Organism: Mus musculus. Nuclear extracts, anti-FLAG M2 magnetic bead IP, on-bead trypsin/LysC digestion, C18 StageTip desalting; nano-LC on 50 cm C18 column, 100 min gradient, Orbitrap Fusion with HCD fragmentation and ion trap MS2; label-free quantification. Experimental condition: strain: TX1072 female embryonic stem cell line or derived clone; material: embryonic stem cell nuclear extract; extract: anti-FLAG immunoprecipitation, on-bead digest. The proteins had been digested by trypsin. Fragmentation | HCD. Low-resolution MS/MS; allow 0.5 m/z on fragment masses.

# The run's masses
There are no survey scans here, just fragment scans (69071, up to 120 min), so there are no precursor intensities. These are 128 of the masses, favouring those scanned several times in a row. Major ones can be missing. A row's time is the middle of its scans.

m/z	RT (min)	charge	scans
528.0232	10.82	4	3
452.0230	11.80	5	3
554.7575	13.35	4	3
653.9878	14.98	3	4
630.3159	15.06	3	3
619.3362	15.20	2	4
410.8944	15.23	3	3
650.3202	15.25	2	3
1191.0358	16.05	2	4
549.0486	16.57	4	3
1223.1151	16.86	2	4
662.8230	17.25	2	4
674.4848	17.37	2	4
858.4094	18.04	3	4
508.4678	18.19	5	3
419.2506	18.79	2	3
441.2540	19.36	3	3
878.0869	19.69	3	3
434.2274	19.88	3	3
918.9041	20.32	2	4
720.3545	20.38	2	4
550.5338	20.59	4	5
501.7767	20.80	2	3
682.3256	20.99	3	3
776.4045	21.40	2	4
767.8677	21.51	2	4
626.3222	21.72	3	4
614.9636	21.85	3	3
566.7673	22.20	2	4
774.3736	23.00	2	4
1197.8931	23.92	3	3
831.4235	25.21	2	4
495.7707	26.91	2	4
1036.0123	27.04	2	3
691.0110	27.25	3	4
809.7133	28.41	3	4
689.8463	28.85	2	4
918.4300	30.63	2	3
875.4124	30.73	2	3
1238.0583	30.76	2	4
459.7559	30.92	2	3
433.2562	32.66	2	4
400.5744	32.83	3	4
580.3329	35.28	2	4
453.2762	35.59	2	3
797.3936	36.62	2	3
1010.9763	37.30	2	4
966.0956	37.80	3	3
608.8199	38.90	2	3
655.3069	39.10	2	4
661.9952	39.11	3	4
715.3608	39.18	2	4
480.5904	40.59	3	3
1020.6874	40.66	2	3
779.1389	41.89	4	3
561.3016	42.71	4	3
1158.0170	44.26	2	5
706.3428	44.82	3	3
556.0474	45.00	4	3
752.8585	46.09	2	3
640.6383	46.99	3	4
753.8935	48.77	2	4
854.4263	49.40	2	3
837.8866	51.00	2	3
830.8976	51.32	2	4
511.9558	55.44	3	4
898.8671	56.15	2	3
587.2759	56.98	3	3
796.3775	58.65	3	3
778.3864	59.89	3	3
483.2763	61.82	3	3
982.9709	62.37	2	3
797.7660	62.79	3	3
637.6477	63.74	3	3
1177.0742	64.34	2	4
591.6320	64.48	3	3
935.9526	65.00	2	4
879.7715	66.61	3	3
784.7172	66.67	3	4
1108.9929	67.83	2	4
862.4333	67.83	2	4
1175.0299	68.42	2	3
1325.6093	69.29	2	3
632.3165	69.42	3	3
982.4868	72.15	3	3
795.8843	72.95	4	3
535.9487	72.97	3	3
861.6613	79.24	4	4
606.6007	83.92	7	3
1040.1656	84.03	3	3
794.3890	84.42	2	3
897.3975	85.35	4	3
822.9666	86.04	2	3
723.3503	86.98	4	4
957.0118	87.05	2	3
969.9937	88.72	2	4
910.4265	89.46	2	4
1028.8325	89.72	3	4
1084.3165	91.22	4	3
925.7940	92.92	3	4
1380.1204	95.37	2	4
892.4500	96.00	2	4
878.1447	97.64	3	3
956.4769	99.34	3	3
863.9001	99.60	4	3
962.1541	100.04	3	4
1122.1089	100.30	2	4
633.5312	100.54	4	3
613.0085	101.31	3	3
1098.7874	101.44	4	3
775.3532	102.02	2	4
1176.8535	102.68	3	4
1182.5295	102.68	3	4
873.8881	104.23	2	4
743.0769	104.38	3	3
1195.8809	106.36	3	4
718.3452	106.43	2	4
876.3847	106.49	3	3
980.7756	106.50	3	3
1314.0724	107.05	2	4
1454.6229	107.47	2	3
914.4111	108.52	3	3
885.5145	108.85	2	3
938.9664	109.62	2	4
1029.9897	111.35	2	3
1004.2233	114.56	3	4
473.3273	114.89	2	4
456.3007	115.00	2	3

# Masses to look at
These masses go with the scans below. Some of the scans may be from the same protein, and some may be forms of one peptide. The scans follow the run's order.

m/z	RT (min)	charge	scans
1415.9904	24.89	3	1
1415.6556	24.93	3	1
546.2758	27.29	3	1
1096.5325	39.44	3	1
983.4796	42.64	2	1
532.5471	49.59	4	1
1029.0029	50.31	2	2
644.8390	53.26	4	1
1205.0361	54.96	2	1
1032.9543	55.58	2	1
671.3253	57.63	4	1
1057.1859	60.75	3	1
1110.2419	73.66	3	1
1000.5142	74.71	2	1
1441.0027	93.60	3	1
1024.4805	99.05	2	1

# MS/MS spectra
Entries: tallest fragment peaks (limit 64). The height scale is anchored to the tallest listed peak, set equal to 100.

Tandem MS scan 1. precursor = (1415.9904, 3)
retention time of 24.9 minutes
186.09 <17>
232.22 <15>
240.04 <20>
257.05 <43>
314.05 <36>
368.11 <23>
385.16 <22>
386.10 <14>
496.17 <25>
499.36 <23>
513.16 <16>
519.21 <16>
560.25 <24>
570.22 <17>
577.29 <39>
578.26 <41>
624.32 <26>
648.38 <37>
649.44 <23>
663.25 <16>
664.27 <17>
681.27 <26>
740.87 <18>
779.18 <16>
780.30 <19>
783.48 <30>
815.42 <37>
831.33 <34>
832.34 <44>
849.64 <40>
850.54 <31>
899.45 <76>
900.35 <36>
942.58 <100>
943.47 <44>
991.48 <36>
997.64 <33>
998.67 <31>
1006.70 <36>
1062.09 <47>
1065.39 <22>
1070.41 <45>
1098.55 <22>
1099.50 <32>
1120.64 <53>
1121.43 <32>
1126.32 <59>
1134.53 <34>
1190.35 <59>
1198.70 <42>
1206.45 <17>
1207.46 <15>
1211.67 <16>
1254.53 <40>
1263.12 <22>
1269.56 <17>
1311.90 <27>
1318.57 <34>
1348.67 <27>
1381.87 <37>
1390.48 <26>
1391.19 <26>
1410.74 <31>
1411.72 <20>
Assignments: y6 578.26, y8 780.30, y18 2+ 942.58, y19 2+ 1006.70, y20 2+ 1070.41, y21 2+ 1134.53, y22 2+ 1198.70, y25 2+ 1390.48, y29 3+ 1098.55, y34 3+ 1311.90, b2 186.09, b3 314.05, b5 570.22, y6-H2O 560.25, b6-NH3 681.27, b9-NH3 1065.39
Best candidate: GQQQQQQQQQQQQQQQQQQGQGPLSHTYYMAGGTSQ(deam)K (0.30); else GQQQQQQQQQQQQQQQQQQGQGPLSHTYYMAGGTSQK via the M+1 peak (0.15); else GQQQQQQQQQQQQQQQQQQGQ(deam)GPLSHTYYMAGGTSQK (0.10); else GQQQQQQQQQQQQQQQQQQ(deam)GQGPLSHTYYMAGGTSQK (0.10)
Protein: Angiomotin-like protein 1 (Amotl1, Q9D4H4), if the peptide is right

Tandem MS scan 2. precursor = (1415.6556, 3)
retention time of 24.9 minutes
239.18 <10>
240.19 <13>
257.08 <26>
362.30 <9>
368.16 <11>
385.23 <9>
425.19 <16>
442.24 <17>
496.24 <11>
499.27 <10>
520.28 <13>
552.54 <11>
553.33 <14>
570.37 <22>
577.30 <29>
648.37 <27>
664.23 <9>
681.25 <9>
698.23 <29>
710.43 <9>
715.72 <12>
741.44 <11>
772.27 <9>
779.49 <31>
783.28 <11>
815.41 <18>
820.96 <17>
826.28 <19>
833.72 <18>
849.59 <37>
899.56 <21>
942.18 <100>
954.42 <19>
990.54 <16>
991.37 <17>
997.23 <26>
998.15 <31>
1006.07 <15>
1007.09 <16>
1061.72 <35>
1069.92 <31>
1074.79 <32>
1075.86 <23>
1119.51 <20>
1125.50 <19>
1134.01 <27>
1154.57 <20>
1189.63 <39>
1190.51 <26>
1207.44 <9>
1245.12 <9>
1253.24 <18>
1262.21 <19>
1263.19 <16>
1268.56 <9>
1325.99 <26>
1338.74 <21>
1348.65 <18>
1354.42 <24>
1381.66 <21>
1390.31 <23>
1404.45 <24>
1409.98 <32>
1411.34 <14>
Assignments: y3 362.30, y5 520.28, y6 577.30, y7 648.37, y8 779.49, y15 2+ 820.96, y16 2+ 849.59, y18 2+ 942.18, y19 2+ 1006.07, y20 2+ 1069.92, y21 2+ 1134.01, y23 2+ 1262.21, y25 2+ 1390.31, b4 442.24, b5 570.37, b6 698.23, b7 826.28, b8 954.42, b11 1338.74, b4-NH3 425.19, b6-NH3 681.25, b5-NH3 or y10 2+ 553.33, parent-H2O 3+ 1409.98
Best candidate: GQQQQQQQQQQQQQQQQQQGQGPLSHTYYMAGGTSQK (0.99)
Protein: Angiomotin-like protein 1 (Amotl1, Q9D4H4)

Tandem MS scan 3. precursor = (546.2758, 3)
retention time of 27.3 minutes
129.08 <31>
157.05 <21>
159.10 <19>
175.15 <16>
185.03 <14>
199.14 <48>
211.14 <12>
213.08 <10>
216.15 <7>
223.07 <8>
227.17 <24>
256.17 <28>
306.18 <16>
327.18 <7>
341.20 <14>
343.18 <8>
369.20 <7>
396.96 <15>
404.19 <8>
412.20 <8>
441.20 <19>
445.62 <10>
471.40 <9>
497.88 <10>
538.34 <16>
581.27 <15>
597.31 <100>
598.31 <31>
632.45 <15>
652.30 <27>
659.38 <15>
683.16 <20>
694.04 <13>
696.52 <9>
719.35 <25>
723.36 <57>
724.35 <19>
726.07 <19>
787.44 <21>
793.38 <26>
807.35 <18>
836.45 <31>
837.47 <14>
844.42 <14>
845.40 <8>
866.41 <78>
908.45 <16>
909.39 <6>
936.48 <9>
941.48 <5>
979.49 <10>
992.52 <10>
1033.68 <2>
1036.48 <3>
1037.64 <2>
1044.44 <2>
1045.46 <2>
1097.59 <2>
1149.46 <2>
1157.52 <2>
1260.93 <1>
Assignments: y1 175.15, y3 441.20, y5 597.31, y7 793.38, y8 908.45, y9 1036.48, y11 2+ 632.45, y12 2+ 683.16, b8 844.42, b9 941.48, b9 2+ 471.40, b11 1097.59, y1-H2O 157.05, b3-NH3 256.17, y5 isotope 598.31, b8 isotope 845.40, y8 isotope 909.39, y9 isotope 1037.64
Best candidate: GSQTNLKDPVGVYCR (0.99)
Protein: Kinesin-like protein KIF23 (Kif23, E9Q5G3)

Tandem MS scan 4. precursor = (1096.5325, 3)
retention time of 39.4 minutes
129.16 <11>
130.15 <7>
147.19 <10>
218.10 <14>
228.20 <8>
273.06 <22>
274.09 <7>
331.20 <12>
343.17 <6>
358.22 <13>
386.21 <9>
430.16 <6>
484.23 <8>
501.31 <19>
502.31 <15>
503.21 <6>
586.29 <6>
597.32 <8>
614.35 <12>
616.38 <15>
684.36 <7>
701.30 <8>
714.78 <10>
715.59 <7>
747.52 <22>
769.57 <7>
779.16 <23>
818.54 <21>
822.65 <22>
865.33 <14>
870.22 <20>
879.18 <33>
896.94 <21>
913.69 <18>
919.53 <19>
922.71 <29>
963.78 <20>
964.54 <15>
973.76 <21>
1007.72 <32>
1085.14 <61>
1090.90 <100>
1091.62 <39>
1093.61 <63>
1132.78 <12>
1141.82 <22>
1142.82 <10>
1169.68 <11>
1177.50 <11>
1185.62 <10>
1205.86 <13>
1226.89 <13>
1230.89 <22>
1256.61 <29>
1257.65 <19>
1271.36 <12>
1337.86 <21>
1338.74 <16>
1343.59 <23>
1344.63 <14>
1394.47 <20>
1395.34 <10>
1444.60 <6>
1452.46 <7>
Assignments: y1 147.19, y2 218.10, y3 331.20, y6 616.38, y7 747.52, y8 818.54, y9 919.53, y11 1093.61, y12 1256.61, y13 1343.59, y14 1444.60, y26 2+ 1337.86, y27 2+ 1394.47, b3 273.06, b4 386.21, b5 501.31, b6 614.35, b7 701.30, b15 2+ 779.16, b16 2+ 822.65, b17 2+ 879.18, b18 2+ 922.71, b22 2+ 1141.82, b25 2+ 1271.36, y1-H2O 129.16, b5-NH3 484.23, b6-NH3 597.32, b7-NH3 684.36, b17-H2O 2+ 870.22, b18-H2O 2+ 913.69, b20-H2O 2+ 1007.72, b22-H2O 2+ 1132.78, b24-H2O 2+ 1226.89, parent-H2O 3+ 1090.90, y12 isotope 1257.65, y13 isotope 1344.63
Best candidate: ASNLDLSKERGEQGASLSTSYSSTAMNGNLAK (0.99)
Protein: APC membrane recruitment protein 1 (Amer1, Q7TS75)

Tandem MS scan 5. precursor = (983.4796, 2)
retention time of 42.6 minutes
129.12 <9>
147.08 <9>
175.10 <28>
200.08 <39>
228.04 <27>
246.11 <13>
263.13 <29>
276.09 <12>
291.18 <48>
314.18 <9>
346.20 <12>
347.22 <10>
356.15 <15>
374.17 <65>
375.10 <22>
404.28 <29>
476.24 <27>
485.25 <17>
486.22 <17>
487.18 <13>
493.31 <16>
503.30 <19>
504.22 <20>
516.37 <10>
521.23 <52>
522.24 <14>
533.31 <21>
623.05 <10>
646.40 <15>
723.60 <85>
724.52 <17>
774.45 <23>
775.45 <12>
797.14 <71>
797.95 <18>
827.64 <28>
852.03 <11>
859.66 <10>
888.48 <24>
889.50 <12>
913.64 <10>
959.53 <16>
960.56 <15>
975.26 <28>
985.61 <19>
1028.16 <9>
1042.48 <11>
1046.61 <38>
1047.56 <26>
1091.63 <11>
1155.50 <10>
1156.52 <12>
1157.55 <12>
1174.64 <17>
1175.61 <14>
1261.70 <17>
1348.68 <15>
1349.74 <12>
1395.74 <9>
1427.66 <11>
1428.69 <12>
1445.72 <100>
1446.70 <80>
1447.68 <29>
Assignments: y3 291.18, y4 404.28, y5 533.31, y6 646.40, y8 774.45, y9 888.48, y10 959.53, y11 1046.61, y12 1174.64, y13 1261.70, y14 1348.68, y15 1445.72, y15 2+ 723.60, y16 2+ 797.14, b2 175.10, b3 246.11, b4 374.17, b5 521.23, y1-H2O 129.12, y5-NH3 516.37, y12-NH3 1157.55, y15-NH3 1428.69, b3-H2O 228.04, b4-H2O 356.15, b5-H2O 503.30, b5-NH3 504.22, a4 346.20, a5 493.31, y1 or a2 147.08, b4 isotope 375.10, b5 isotope 522.24, y8 isotope 775.45, y9 isotope 889.50, y11 isotope 1047.56, y12 isotope 1175.61, y14 isotope 1349.74, y15 isotope 1446.70
Best candidate: SSAQFPSSQSANGALEIGSK (0.99)
Protein: APC membrane recruitment protein 1 (Amer1, Q7TS75)

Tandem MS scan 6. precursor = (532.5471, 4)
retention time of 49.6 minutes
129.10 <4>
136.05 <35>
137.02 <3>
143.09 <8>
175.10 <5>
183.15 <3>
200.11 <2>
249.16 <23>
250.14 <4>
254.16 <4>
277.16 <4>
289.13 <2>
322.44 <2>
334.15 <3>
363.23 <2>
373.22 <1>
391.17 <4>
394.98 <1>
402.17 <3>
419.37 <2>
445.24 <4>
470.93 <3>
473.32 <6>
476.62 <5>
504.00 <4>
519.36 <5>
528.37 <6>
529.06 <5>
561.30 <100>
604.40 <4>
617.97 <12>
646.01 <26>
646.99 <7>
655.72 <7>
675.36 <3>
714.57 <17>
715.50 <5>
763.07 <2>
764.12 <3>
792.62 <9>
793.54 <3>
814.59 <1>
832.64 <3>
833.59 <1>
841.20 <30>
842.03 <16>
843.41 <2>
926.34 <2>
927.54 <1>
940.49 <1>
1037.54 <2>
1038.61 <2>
Assignments: y1 175.10, y3 402.17, y4 473.32, y5 604.40, y6 675.36, y10 1037.54, y10 2+ 519.36, y12 2+ 646.01, y13 2+ 714.57, y14 2+ 764.12, y15 2+ 792.62, y16 2+ 841.20, y16 3+ 561.30, y18 3+ 617.97, b2 277.16, b3 334.15, a2 249.16, imm Y 136.05
Best candidate: YLGLPGVHPRPPPAAMALNR (0.99)
Protein: APC membrane recruitment protein 1 (Amer1, Q7TS75)

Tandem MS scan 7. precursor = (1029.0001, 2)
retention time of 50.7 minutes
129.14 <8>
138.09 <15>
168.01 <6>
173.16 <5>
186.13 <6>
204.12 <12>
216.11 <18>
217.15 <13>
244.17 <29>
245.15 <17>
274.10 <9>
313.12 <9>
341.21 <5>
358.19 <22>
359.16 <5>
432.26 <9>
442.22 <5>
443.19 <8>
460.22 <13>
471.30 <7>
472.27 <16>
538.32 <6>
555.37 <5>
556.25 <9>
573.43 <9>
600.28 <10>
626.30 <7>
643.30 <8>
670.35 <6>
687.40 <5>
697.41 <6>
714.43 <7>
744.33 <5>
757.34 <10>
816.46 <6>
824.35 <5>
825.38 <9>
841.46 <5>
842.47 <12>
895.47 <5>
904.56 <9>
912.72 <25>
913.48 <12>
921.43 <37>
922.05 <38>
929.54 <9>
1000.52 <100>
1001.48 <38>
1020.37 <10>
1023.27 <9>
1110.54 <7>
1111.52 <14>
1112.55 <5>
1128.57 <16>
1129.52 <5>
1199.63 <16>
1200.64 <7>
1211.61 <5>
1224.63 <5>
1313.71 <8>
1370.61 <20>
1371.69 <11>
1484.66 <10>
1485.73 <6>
Assignments: y2 244.17, y3 358.19, y4 471.30, y7 816.46, y9 1000.52, y10 1128.57, y11 1199.63, y12 1313.71, y13 1370.61, y14 1484.66, y17 2+ 921.43, b2 216.11, b3 313.12, b4 460.22, b5 573.43, b6 687.40, b7 744.33, b9 929.54, y1-H2O 129.14, y3-NH3 341.21, y6-H2O 697.41, y10-H2O 1110.54, y10-NH3 1111.52, b4-H2O 442.22, b4-NH3 443.19, b5-H2O 555.37, b5-NH3 556.25, b6-NH3 670.35, b8-NH3 841.46, b12-NH3 1224.63, a4 432.26, y5 or y11 2+ 600.28, y3 isotope 359.16, y9 isotope 1001.48, y10-NH3 isotope 1112.55, y10 isotope 1129.52, y11 isotope 1200.64, y13 isotope 1371.69, y14 isotope 1485.73
Best candidate: TNPFLNGNAQPSTDELNPK (0.99)
Protein: SH3 domain-binding protein 4 (Sh3bp4, Q921I6)

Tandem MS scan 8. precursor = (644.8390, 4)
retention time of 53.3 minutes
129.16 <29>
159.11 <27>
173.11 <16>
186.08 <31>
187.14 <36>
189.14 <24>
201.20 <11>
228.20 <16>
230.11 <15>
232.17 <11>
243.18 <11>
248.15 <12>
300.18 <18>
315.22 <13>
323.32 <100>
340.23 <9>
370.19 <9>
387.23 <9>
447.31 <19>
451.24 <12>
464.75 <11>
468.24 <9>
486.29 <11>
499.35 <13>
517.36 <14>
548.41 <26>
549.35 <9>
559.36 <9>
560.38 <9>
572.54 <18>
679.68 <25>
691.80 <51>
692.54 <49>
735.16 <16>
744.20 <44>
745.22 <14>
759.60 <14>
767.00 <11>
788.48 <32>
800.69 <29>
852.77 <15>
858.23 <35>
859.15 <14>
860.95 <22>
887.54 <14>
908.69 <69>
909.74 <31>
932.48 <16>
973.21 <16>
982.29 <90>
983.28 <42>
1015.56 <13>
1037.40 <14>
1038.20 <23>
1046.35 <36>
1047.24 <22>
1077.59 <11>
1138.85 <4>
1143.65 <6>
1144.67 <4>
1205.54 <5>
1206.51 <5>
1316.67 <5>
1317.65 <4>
Assignments: y4 447.31, y5 548.41, y6 2+ 323.32, y8 887.54, y9 1015.56, y10 1143.65, y12 2+ 679.68, y13 2+ 744.20, y14 2+ 800.69, y15 2+ 858.23, y16 2+ 908.69, y17 2+ 982.29, y18 2+ 1046.35, b4 300.18, b5 387.23, b6 486.29, y1-H2O 129.16, y13-H2O 2+ 735.16, y17-H2O 2+ 973.21, b5-NH3 370.19, b6-H2O 468.24, y10 2+ or y15 3+ 572.54, y5 isotope 549.35, y10 isotope 1144.67
Best candidate: GGGQSVQFTDIETLKQELPTGSRK (0.99)
Protein: Kinesin-like protein KIF23 (Kif23, E9Q5G3)

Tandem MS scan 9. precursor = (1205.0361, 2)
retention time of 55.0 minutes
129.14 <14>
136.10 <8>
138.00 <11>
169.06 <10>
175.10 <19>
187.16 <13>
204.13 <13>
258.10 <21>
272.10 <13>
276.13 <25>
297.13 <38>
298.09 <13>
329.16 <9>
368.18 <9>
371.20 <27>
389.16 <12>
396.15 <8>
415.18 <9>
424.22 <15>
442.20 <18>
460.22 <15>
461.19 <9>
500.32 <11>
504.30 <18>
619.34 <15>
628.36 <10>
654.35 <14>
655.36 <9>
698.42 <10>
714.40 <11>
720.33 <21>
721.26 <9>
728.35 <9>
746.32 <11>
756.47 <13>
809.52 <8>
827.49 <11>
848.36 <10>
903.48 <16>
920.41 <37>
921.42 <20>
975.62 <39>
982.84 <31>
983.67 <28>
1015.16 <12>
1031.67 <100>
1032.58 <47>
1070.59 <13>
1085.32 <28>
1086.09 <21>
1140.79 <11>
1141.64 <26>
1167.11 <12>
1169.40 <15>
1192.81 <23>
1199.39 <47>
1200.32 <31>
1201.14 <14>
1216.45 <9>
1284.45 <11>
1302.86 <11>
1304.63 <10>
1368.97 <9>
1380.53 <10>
Assignments: y4 504.30, y5 619.34, y6 720.33, y14 2+ 827.49, y17 2+ 975.62, b4 389.16, b5 460.22, b7 628.36, b8 756.47, y7-H2O 920.41, b4-H2O 371.20, b5-H2O 442.20, a8 728.35, b2 or y1 175.10, b3-H2O or y2-H2O 258.10, b3 or y2 276.13, y6 isotope 721.26
Best candidate: SSTLAPAQPDGTESEW(diox)TDVETR (0.40)
Protein: Kinesin-like protein KIF23 (Kif23, E9Q5G3), if the peptide is right

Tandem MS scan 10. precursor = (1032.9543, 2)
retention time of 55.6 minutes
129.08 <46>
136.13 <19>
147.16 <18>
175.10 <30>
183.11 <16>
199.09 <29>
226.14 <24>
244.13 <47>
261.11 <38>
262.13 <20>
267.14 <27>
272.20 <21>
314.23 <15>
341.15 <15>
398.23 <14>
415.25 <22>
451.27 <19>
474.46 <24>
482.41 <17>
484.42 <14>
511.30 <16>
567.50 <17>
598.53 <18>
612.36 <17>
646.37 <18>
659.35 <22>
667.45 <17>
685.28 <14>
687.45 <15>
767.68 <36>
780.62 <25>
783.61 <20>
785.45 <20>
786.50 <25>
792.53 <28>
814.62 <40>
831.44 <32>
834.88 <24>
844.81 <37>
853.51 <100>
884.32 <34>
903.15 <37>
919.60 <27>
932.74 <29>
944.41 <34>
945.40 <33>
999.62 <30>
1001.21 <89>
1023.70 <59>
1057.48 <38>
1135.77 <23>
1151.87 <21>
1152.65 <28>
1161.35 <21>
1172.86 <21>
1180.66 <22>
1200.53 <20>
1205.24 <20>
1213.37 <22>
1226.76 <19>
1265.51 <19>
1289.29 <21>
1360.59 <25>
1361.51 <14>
Assignments: y1 175.10, y3 415.25, y5 659.35, y8 944.41, y9 1057.48, y12 1360.59, y15 2+ 853.51, y16 2+ 903.15, b2 261.11, y3-NH3 398.23, parent-H2O 2+ 1023.70, y12 isotope 1361.51
Best candidate: EMVPTFSSEIGVEEDHCR (0.99)
Protein: Kinesin-like protein KIF23 (Kif23, E9Q5G3)

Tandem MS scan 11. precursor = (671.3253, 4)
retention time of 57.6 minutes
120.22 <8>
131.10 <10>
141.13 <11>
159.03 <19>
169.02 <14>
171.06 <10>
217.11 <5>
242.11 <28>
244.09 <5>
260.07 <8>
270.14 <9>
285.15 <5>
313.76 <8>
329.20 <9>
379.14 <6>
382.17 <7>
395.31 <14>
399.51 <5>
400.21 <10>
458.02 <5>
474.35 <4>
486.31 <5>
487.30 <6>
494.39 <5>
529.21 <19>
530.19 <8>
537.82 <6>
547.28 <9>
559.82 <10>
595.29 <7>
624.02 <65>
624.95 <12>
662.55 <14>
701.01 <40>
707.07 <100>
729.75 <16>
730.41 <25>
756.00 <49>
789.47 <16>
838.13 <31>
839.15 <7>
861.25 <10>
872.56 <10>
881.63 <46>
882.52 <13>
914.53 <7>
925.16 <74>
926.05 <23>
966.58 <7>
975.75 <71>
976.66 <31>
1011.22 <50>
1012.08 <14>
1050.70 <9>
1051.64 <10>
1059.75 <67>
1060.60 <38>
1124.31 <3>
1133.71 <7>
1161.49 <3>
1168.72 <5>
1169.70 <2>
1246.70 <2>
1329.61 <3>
Assignments: y4 486.31, y6 789.47, y6 2+ 395.31, y9 1246.70, y9 2+ 624.02, y11 2+ 729.75, y13 2+ 838.13, y14 2+ 881.63, y15 2+ 925.16, y16 2+ 975.75, y17 2+ 1011.22, y18 2+ 1059.75, y18 3+ 707.07, y19 3+ 756.00, y20 2+ 1168.72, b3 260.07, b7 662.55, y14-H2O 2+ 872.56, y16-H2O 2+ 966.58, y18-H2O 2+ 1050.70, b2-H2O 141.13, b3-H2O 242.11, b4-H2O 329.20, b5-H2O 400.21, b6-H2O 547.28, a2 131.10, imm F 120.22
Best candidate: GTTSAFPATSSSEPDWRDFRPLEK (0.99)
Protein: APC membrane recruitment protein 1 (Amer1, Q7TS75)

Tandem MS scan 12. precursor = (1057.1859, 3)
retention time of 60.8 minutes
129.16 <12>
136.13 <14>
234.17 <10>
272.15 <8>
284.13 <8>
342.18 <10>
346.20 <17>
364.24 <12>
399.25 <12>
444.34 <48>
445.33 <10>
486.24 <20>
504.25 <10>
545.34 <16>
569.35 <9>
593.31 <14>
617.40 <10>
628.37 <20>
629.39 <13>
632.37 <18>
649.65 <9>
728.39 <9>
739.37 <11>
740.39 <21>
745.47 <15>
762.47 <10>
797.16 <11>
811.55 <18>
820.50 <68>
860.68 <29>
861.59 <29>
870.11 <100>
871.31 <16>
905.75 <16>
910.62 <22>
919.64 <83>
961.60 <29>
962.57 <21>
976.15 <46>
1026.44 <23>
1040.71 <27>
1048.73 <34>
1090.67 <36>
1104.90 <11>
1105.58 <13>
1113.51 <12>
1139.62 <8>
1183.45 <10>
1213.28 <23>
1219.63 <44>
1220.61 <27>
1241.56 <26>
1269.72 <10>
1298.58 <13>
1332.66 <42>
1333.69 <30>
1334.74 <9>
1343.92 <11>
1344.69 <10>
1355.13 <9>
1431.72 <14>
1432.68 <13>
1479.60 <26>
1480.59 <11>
Assignments: y2 234.17, y4 444.34, y5 545.34, y6 632.37, y7 745.47, y8 860.68, y9 961.60, y10 1090.67, y11 1219.63, y12 1332.66, y13 1431.72, b5 569.35, b7 739.37, b10 1026.44, b11 1113.51, b12 1241.56, b13 1298.58, b16 2+ 820.50, b17 2+ 870.11, b18 2+ 919.64, b19 2+ 976.15, b20 2+ 1040.71, b21 2+ 1104.90, b23 2+ 1213.28, b24 2+ 1269.72, y1-H2O 129.16, y7-NH3 728.39, b16-H2O 2+ 811.55, b18-H2O 2+ 910.62, y4 isotope 445.33, y9 isotope 962.57, y11 isotope 1220.61, y12 isotope 1333.69, y13 isotope 1432.68
Best candidate: SKTHDGLSEASQGPEDVVIEETDLSTPLSK (0.99)
Protein: APC membrane recruitment protein 1 (Amer1, Q7TS75)

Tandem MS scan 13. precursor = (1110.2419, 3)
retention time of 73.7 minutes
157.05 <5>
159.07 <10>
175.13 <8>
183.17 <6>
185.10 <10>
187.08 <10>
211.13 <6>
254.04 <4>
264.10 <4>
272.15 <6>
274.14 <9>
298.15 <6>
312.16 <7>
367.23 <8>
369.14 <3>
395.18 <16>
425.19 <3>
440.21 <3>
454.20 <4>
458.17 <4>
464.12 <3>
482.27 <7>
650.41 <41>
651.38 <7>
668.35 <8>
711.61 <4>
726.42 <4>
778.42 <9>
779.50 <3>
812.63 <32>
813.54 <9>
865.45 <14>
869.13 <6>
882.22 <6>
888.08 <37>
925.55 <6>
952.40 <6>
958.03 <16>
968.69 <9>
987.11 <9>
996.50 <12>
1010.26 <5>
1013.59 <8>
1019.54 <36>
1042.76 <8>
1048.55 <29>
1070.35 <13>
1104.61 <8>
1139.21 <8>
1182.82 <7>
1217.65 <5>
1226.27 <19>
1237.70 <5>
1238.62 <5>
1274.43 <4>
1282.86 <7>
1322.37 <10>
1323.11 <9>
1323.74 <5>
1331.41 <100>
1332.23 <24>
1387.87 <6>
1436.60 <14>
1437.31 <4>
Assignments: y1 175.13, y2 312.16, y3 425.19, y5 650.41, y6 778.42, y7 865.45, y8 996.50, y10 1237.70, y14 2+ 812.63, y15 2+ 869.13, y17 2+ 968.69, y20 2+ 1139.21, y21 2+ 1182.82, y22 2+ 1226.27, y23 2+ 1282.86, y24 2+ 1331.41, y25 2+ 1387.87, y26 2+ 1436.60, y26 3+ 958.03, y27 3+ 987.11, y28 3+ 1019.54, y29 3+ 1048.55, b2 187.08, b3 274.14, b5 458.17, b7 668.35, y24-H2O 2+ 1322.37, b5-H2O 440.21, a2 159.07, y24 3+ or b18-H2O 2+ 888.08, y5 isotope 651.38, y6 isotope 779.50
Best candidate: SVSPSPLPLSSNNIAQISNGQQLMSQPQLHR (0.99)
Protein: Kinesin-like protein KIF23 (Kif23, E9Q5G3)

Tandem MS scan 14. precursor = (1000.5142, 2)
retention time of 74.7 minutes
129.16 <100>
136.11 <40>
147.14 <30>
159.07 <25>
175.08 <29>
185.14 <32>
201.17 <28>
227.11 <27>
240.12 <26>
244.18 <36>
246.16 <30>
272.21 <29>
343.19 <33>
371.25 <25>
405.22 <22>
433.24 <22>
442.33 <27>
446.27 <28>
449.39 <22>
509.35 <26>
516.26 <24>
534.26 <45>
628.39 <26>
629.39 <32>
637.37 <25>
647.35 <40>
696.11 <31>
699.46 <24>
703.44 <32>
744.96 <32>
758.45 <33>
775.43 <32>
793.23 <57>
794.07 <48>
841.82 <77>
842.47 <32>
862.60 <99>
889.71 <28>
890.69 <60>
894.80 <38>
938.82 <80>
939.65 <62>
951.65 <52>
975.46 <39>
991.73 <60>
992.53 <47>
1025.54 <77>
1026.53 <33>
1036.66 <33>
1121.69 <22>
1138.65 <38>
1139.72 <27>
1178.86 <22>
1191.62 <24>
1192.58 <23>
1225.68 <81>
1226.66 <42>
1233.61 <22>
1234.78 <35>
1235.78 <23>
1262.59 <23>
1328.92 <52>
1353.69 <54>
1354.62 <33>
Assignments: y1 147.14, y2 246.16, y4 446.27, y9 1025.54, y10 1138.65, y11 1225.68, y12 1353.69, b3 405.22, b4 534.26, b5 647.35, b6 775.43, b8 975.46, b10 1191.62, b11 1262.59, y1-H2O 129.16, b4-H2O 516.26, b5-H2O 629.39, y15 2+ or b7 862.60, parent-H2O 2+ 991.73, imm Y 136.11, y9 isotope 1026.53, y10 isotope 1139.72, y11 isotope 1226.66, y12 isotope 1354.62
Best candidate: FEKELQSISEAYESLVK (0.99)
Protein: Angiomotin-like protein 1 (Amotl1, Q9D4H4)

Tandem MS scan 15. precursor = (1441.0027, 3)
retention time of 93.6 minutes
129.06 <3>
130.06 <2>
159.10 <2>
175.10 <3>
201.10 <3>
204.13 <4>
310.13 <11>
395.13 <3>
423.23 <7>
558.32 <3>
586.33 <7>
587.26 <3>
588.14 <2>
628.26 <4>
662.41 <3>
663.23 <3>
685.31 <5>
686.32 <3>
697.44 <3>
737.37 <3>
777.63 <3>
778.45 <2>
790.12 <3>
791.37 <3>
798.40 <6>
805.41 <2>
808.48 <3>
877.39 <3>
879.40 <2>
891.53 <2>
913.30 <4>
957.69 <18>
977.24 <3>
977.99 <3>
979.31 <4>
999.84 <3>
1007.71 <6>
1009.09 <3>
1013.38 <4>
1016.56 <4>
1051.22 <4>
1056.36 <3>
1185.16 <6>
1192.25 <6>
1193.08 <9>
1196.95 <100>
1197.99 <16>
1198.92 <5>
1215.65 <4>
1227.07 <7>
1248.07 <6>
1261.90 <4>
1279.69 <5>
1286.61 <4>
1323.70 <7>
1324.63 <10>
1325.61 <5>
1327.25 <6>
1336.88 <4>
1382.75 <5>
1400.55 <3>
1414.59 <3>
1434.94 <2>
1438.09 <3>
Assignments: y1 175.10, y5 662.41, y11 1323.70, b3 310.13, b4 423.23, b5 586.33, b6 685.31, b7 798.40, b12 1215.65, a5 558.32, imm W 159.10, b5 isotope 587.26, b6 isotope 686.32
Best candidate: GDHLYVLDTSGGEWWYAHNTTEMGYIPSSYVQPLNYR via the M+1 peak (0.85)
Protein: SH3 domain-binding protein 4 (Sh3bp4, Q921I6)

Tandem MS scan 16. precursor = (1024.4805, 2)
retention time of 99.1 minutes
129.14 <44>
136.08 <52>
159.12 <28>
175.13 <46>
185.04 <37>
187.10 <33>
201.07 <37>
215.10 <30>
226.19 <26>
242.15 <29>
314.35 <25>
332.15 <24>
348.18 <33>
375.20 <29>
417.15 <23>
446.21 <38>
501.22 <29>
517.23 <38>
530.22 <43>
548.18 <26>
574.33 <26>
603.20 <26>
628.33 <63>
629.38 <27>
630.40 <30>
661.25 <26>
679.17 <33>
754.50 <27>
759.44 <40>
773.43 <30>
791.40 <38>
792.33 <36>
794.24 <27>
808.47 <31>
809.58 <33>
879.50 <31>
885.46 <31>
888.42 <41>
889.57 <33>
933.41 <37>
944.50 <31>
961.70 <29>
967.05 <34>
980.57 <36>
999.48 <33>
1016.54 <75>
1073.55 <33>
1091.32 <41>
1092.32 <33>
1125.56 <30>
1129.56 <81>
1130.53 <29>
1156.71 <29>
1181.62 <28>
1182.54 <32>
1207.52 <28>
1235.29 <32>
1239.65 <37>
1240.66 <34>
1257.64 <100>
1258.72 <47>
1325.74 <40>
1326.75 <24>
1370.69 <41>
Assignments: y1 175.13, y3 375.20, y12 1125.56, y13 1182.54, b2 201.07
Best candidate: AERGVHAGSGGSSSSSSNGSIR via the M+1 peak (0.80)
Protein: Uncharacterized protein KIAA0232 (Kiaa0232, Q80U59), if the peptide is right

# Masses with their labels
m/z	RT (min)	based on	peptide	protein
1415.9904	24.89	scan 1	GQQQQQQQQQQQQQQQQQQGQGPLSHTYYMAGGTSQ(deam)K (only a guess)	Amotl1, if the peptide is right
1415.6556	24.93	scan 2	GQQQQQQQQQQQQQQQQQQGQGPLSHTYYMAGGTSQK	Amotl1
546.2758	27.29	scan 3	GSQTNLKDPVGVYCR	Kif23
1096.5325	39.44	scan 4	ASNLDLSKERGEQGASLSTSYSSTAMNGNLAK	Amer1
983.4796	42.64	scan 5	SSAQFPSSQSANGALEIGSK	Amer1
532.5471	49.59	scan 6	YLGLPGVHPRPPPAAMALNR	Amer1
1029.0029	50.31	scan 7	TNPFLNGNAQPSTDELNPK	Sh3bp4
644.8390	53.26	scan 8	GGGQSVQFTDIETLKQELPTGSRK	Kif23
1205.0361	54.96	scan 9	SSTLAPAQPDGTESEW(diox)TDVETR (only a guess)	Kif23, if the peptide is right
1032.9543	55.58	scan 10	EMVPTFSSEIGVEEDHCR	Kif23
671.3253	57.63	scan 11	GTTSAFPATSSSEPDWRDFRPLEK	Amer1
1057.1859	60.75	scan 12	SKTHDGLSEASQGPEDVVIEETDLSTPLSK	Amer1
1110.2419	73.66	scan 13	SVSPSPLPLSSNNIAQISNGQQLMSQPQLHR	Kif23
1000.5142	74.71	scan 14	FEKELQSISEAYESLVK	Amotl1
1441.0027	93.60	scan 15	GDHLYVLDTSGGEWWYAHNTTEMGYIPSSYVQPLNYR via the M+1 peak	Sh3bp4
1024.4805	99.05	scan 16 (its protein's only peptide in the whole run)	AERGVHAGSGGSSSSSSNGSIR via the M+1 peak (uncertain)	Kiaa0232, if the peptide is right (rests on one peptide)

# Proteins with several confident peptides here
- Scans 2 and 14: 2 peptides of Angiomotin-like protein 1 (Amotl1, Q9D4H4). These scans cover residues 203-239 and 483-499 of its 968 residues. Scan 1 may belong here too.
- Scans 3, 8, 10 and 13: 4 peptides of Kinesin-like protein KIF23 (Kif23, E9Q5G3). These scans cover residues 17-31, 683-713, 776-793 and 878-901 of its 953 residues. Scan 9 may belong here too.
- Scans 4, 5, 6, 11 and 12: 5 peptides of APC membrane recruitment protein 1 (Amer1, Q7TS75). These scans cover residues 93-142, 684-707, 876-895 and 1101-1132 of its 1132 residues.
- Scans 7 and 15: 2 peptides of SH3 domain-binding protein 4 (Sh3bp4, Q921I6). These scans cover residues 79-115 and 168-186 of its 962 residues.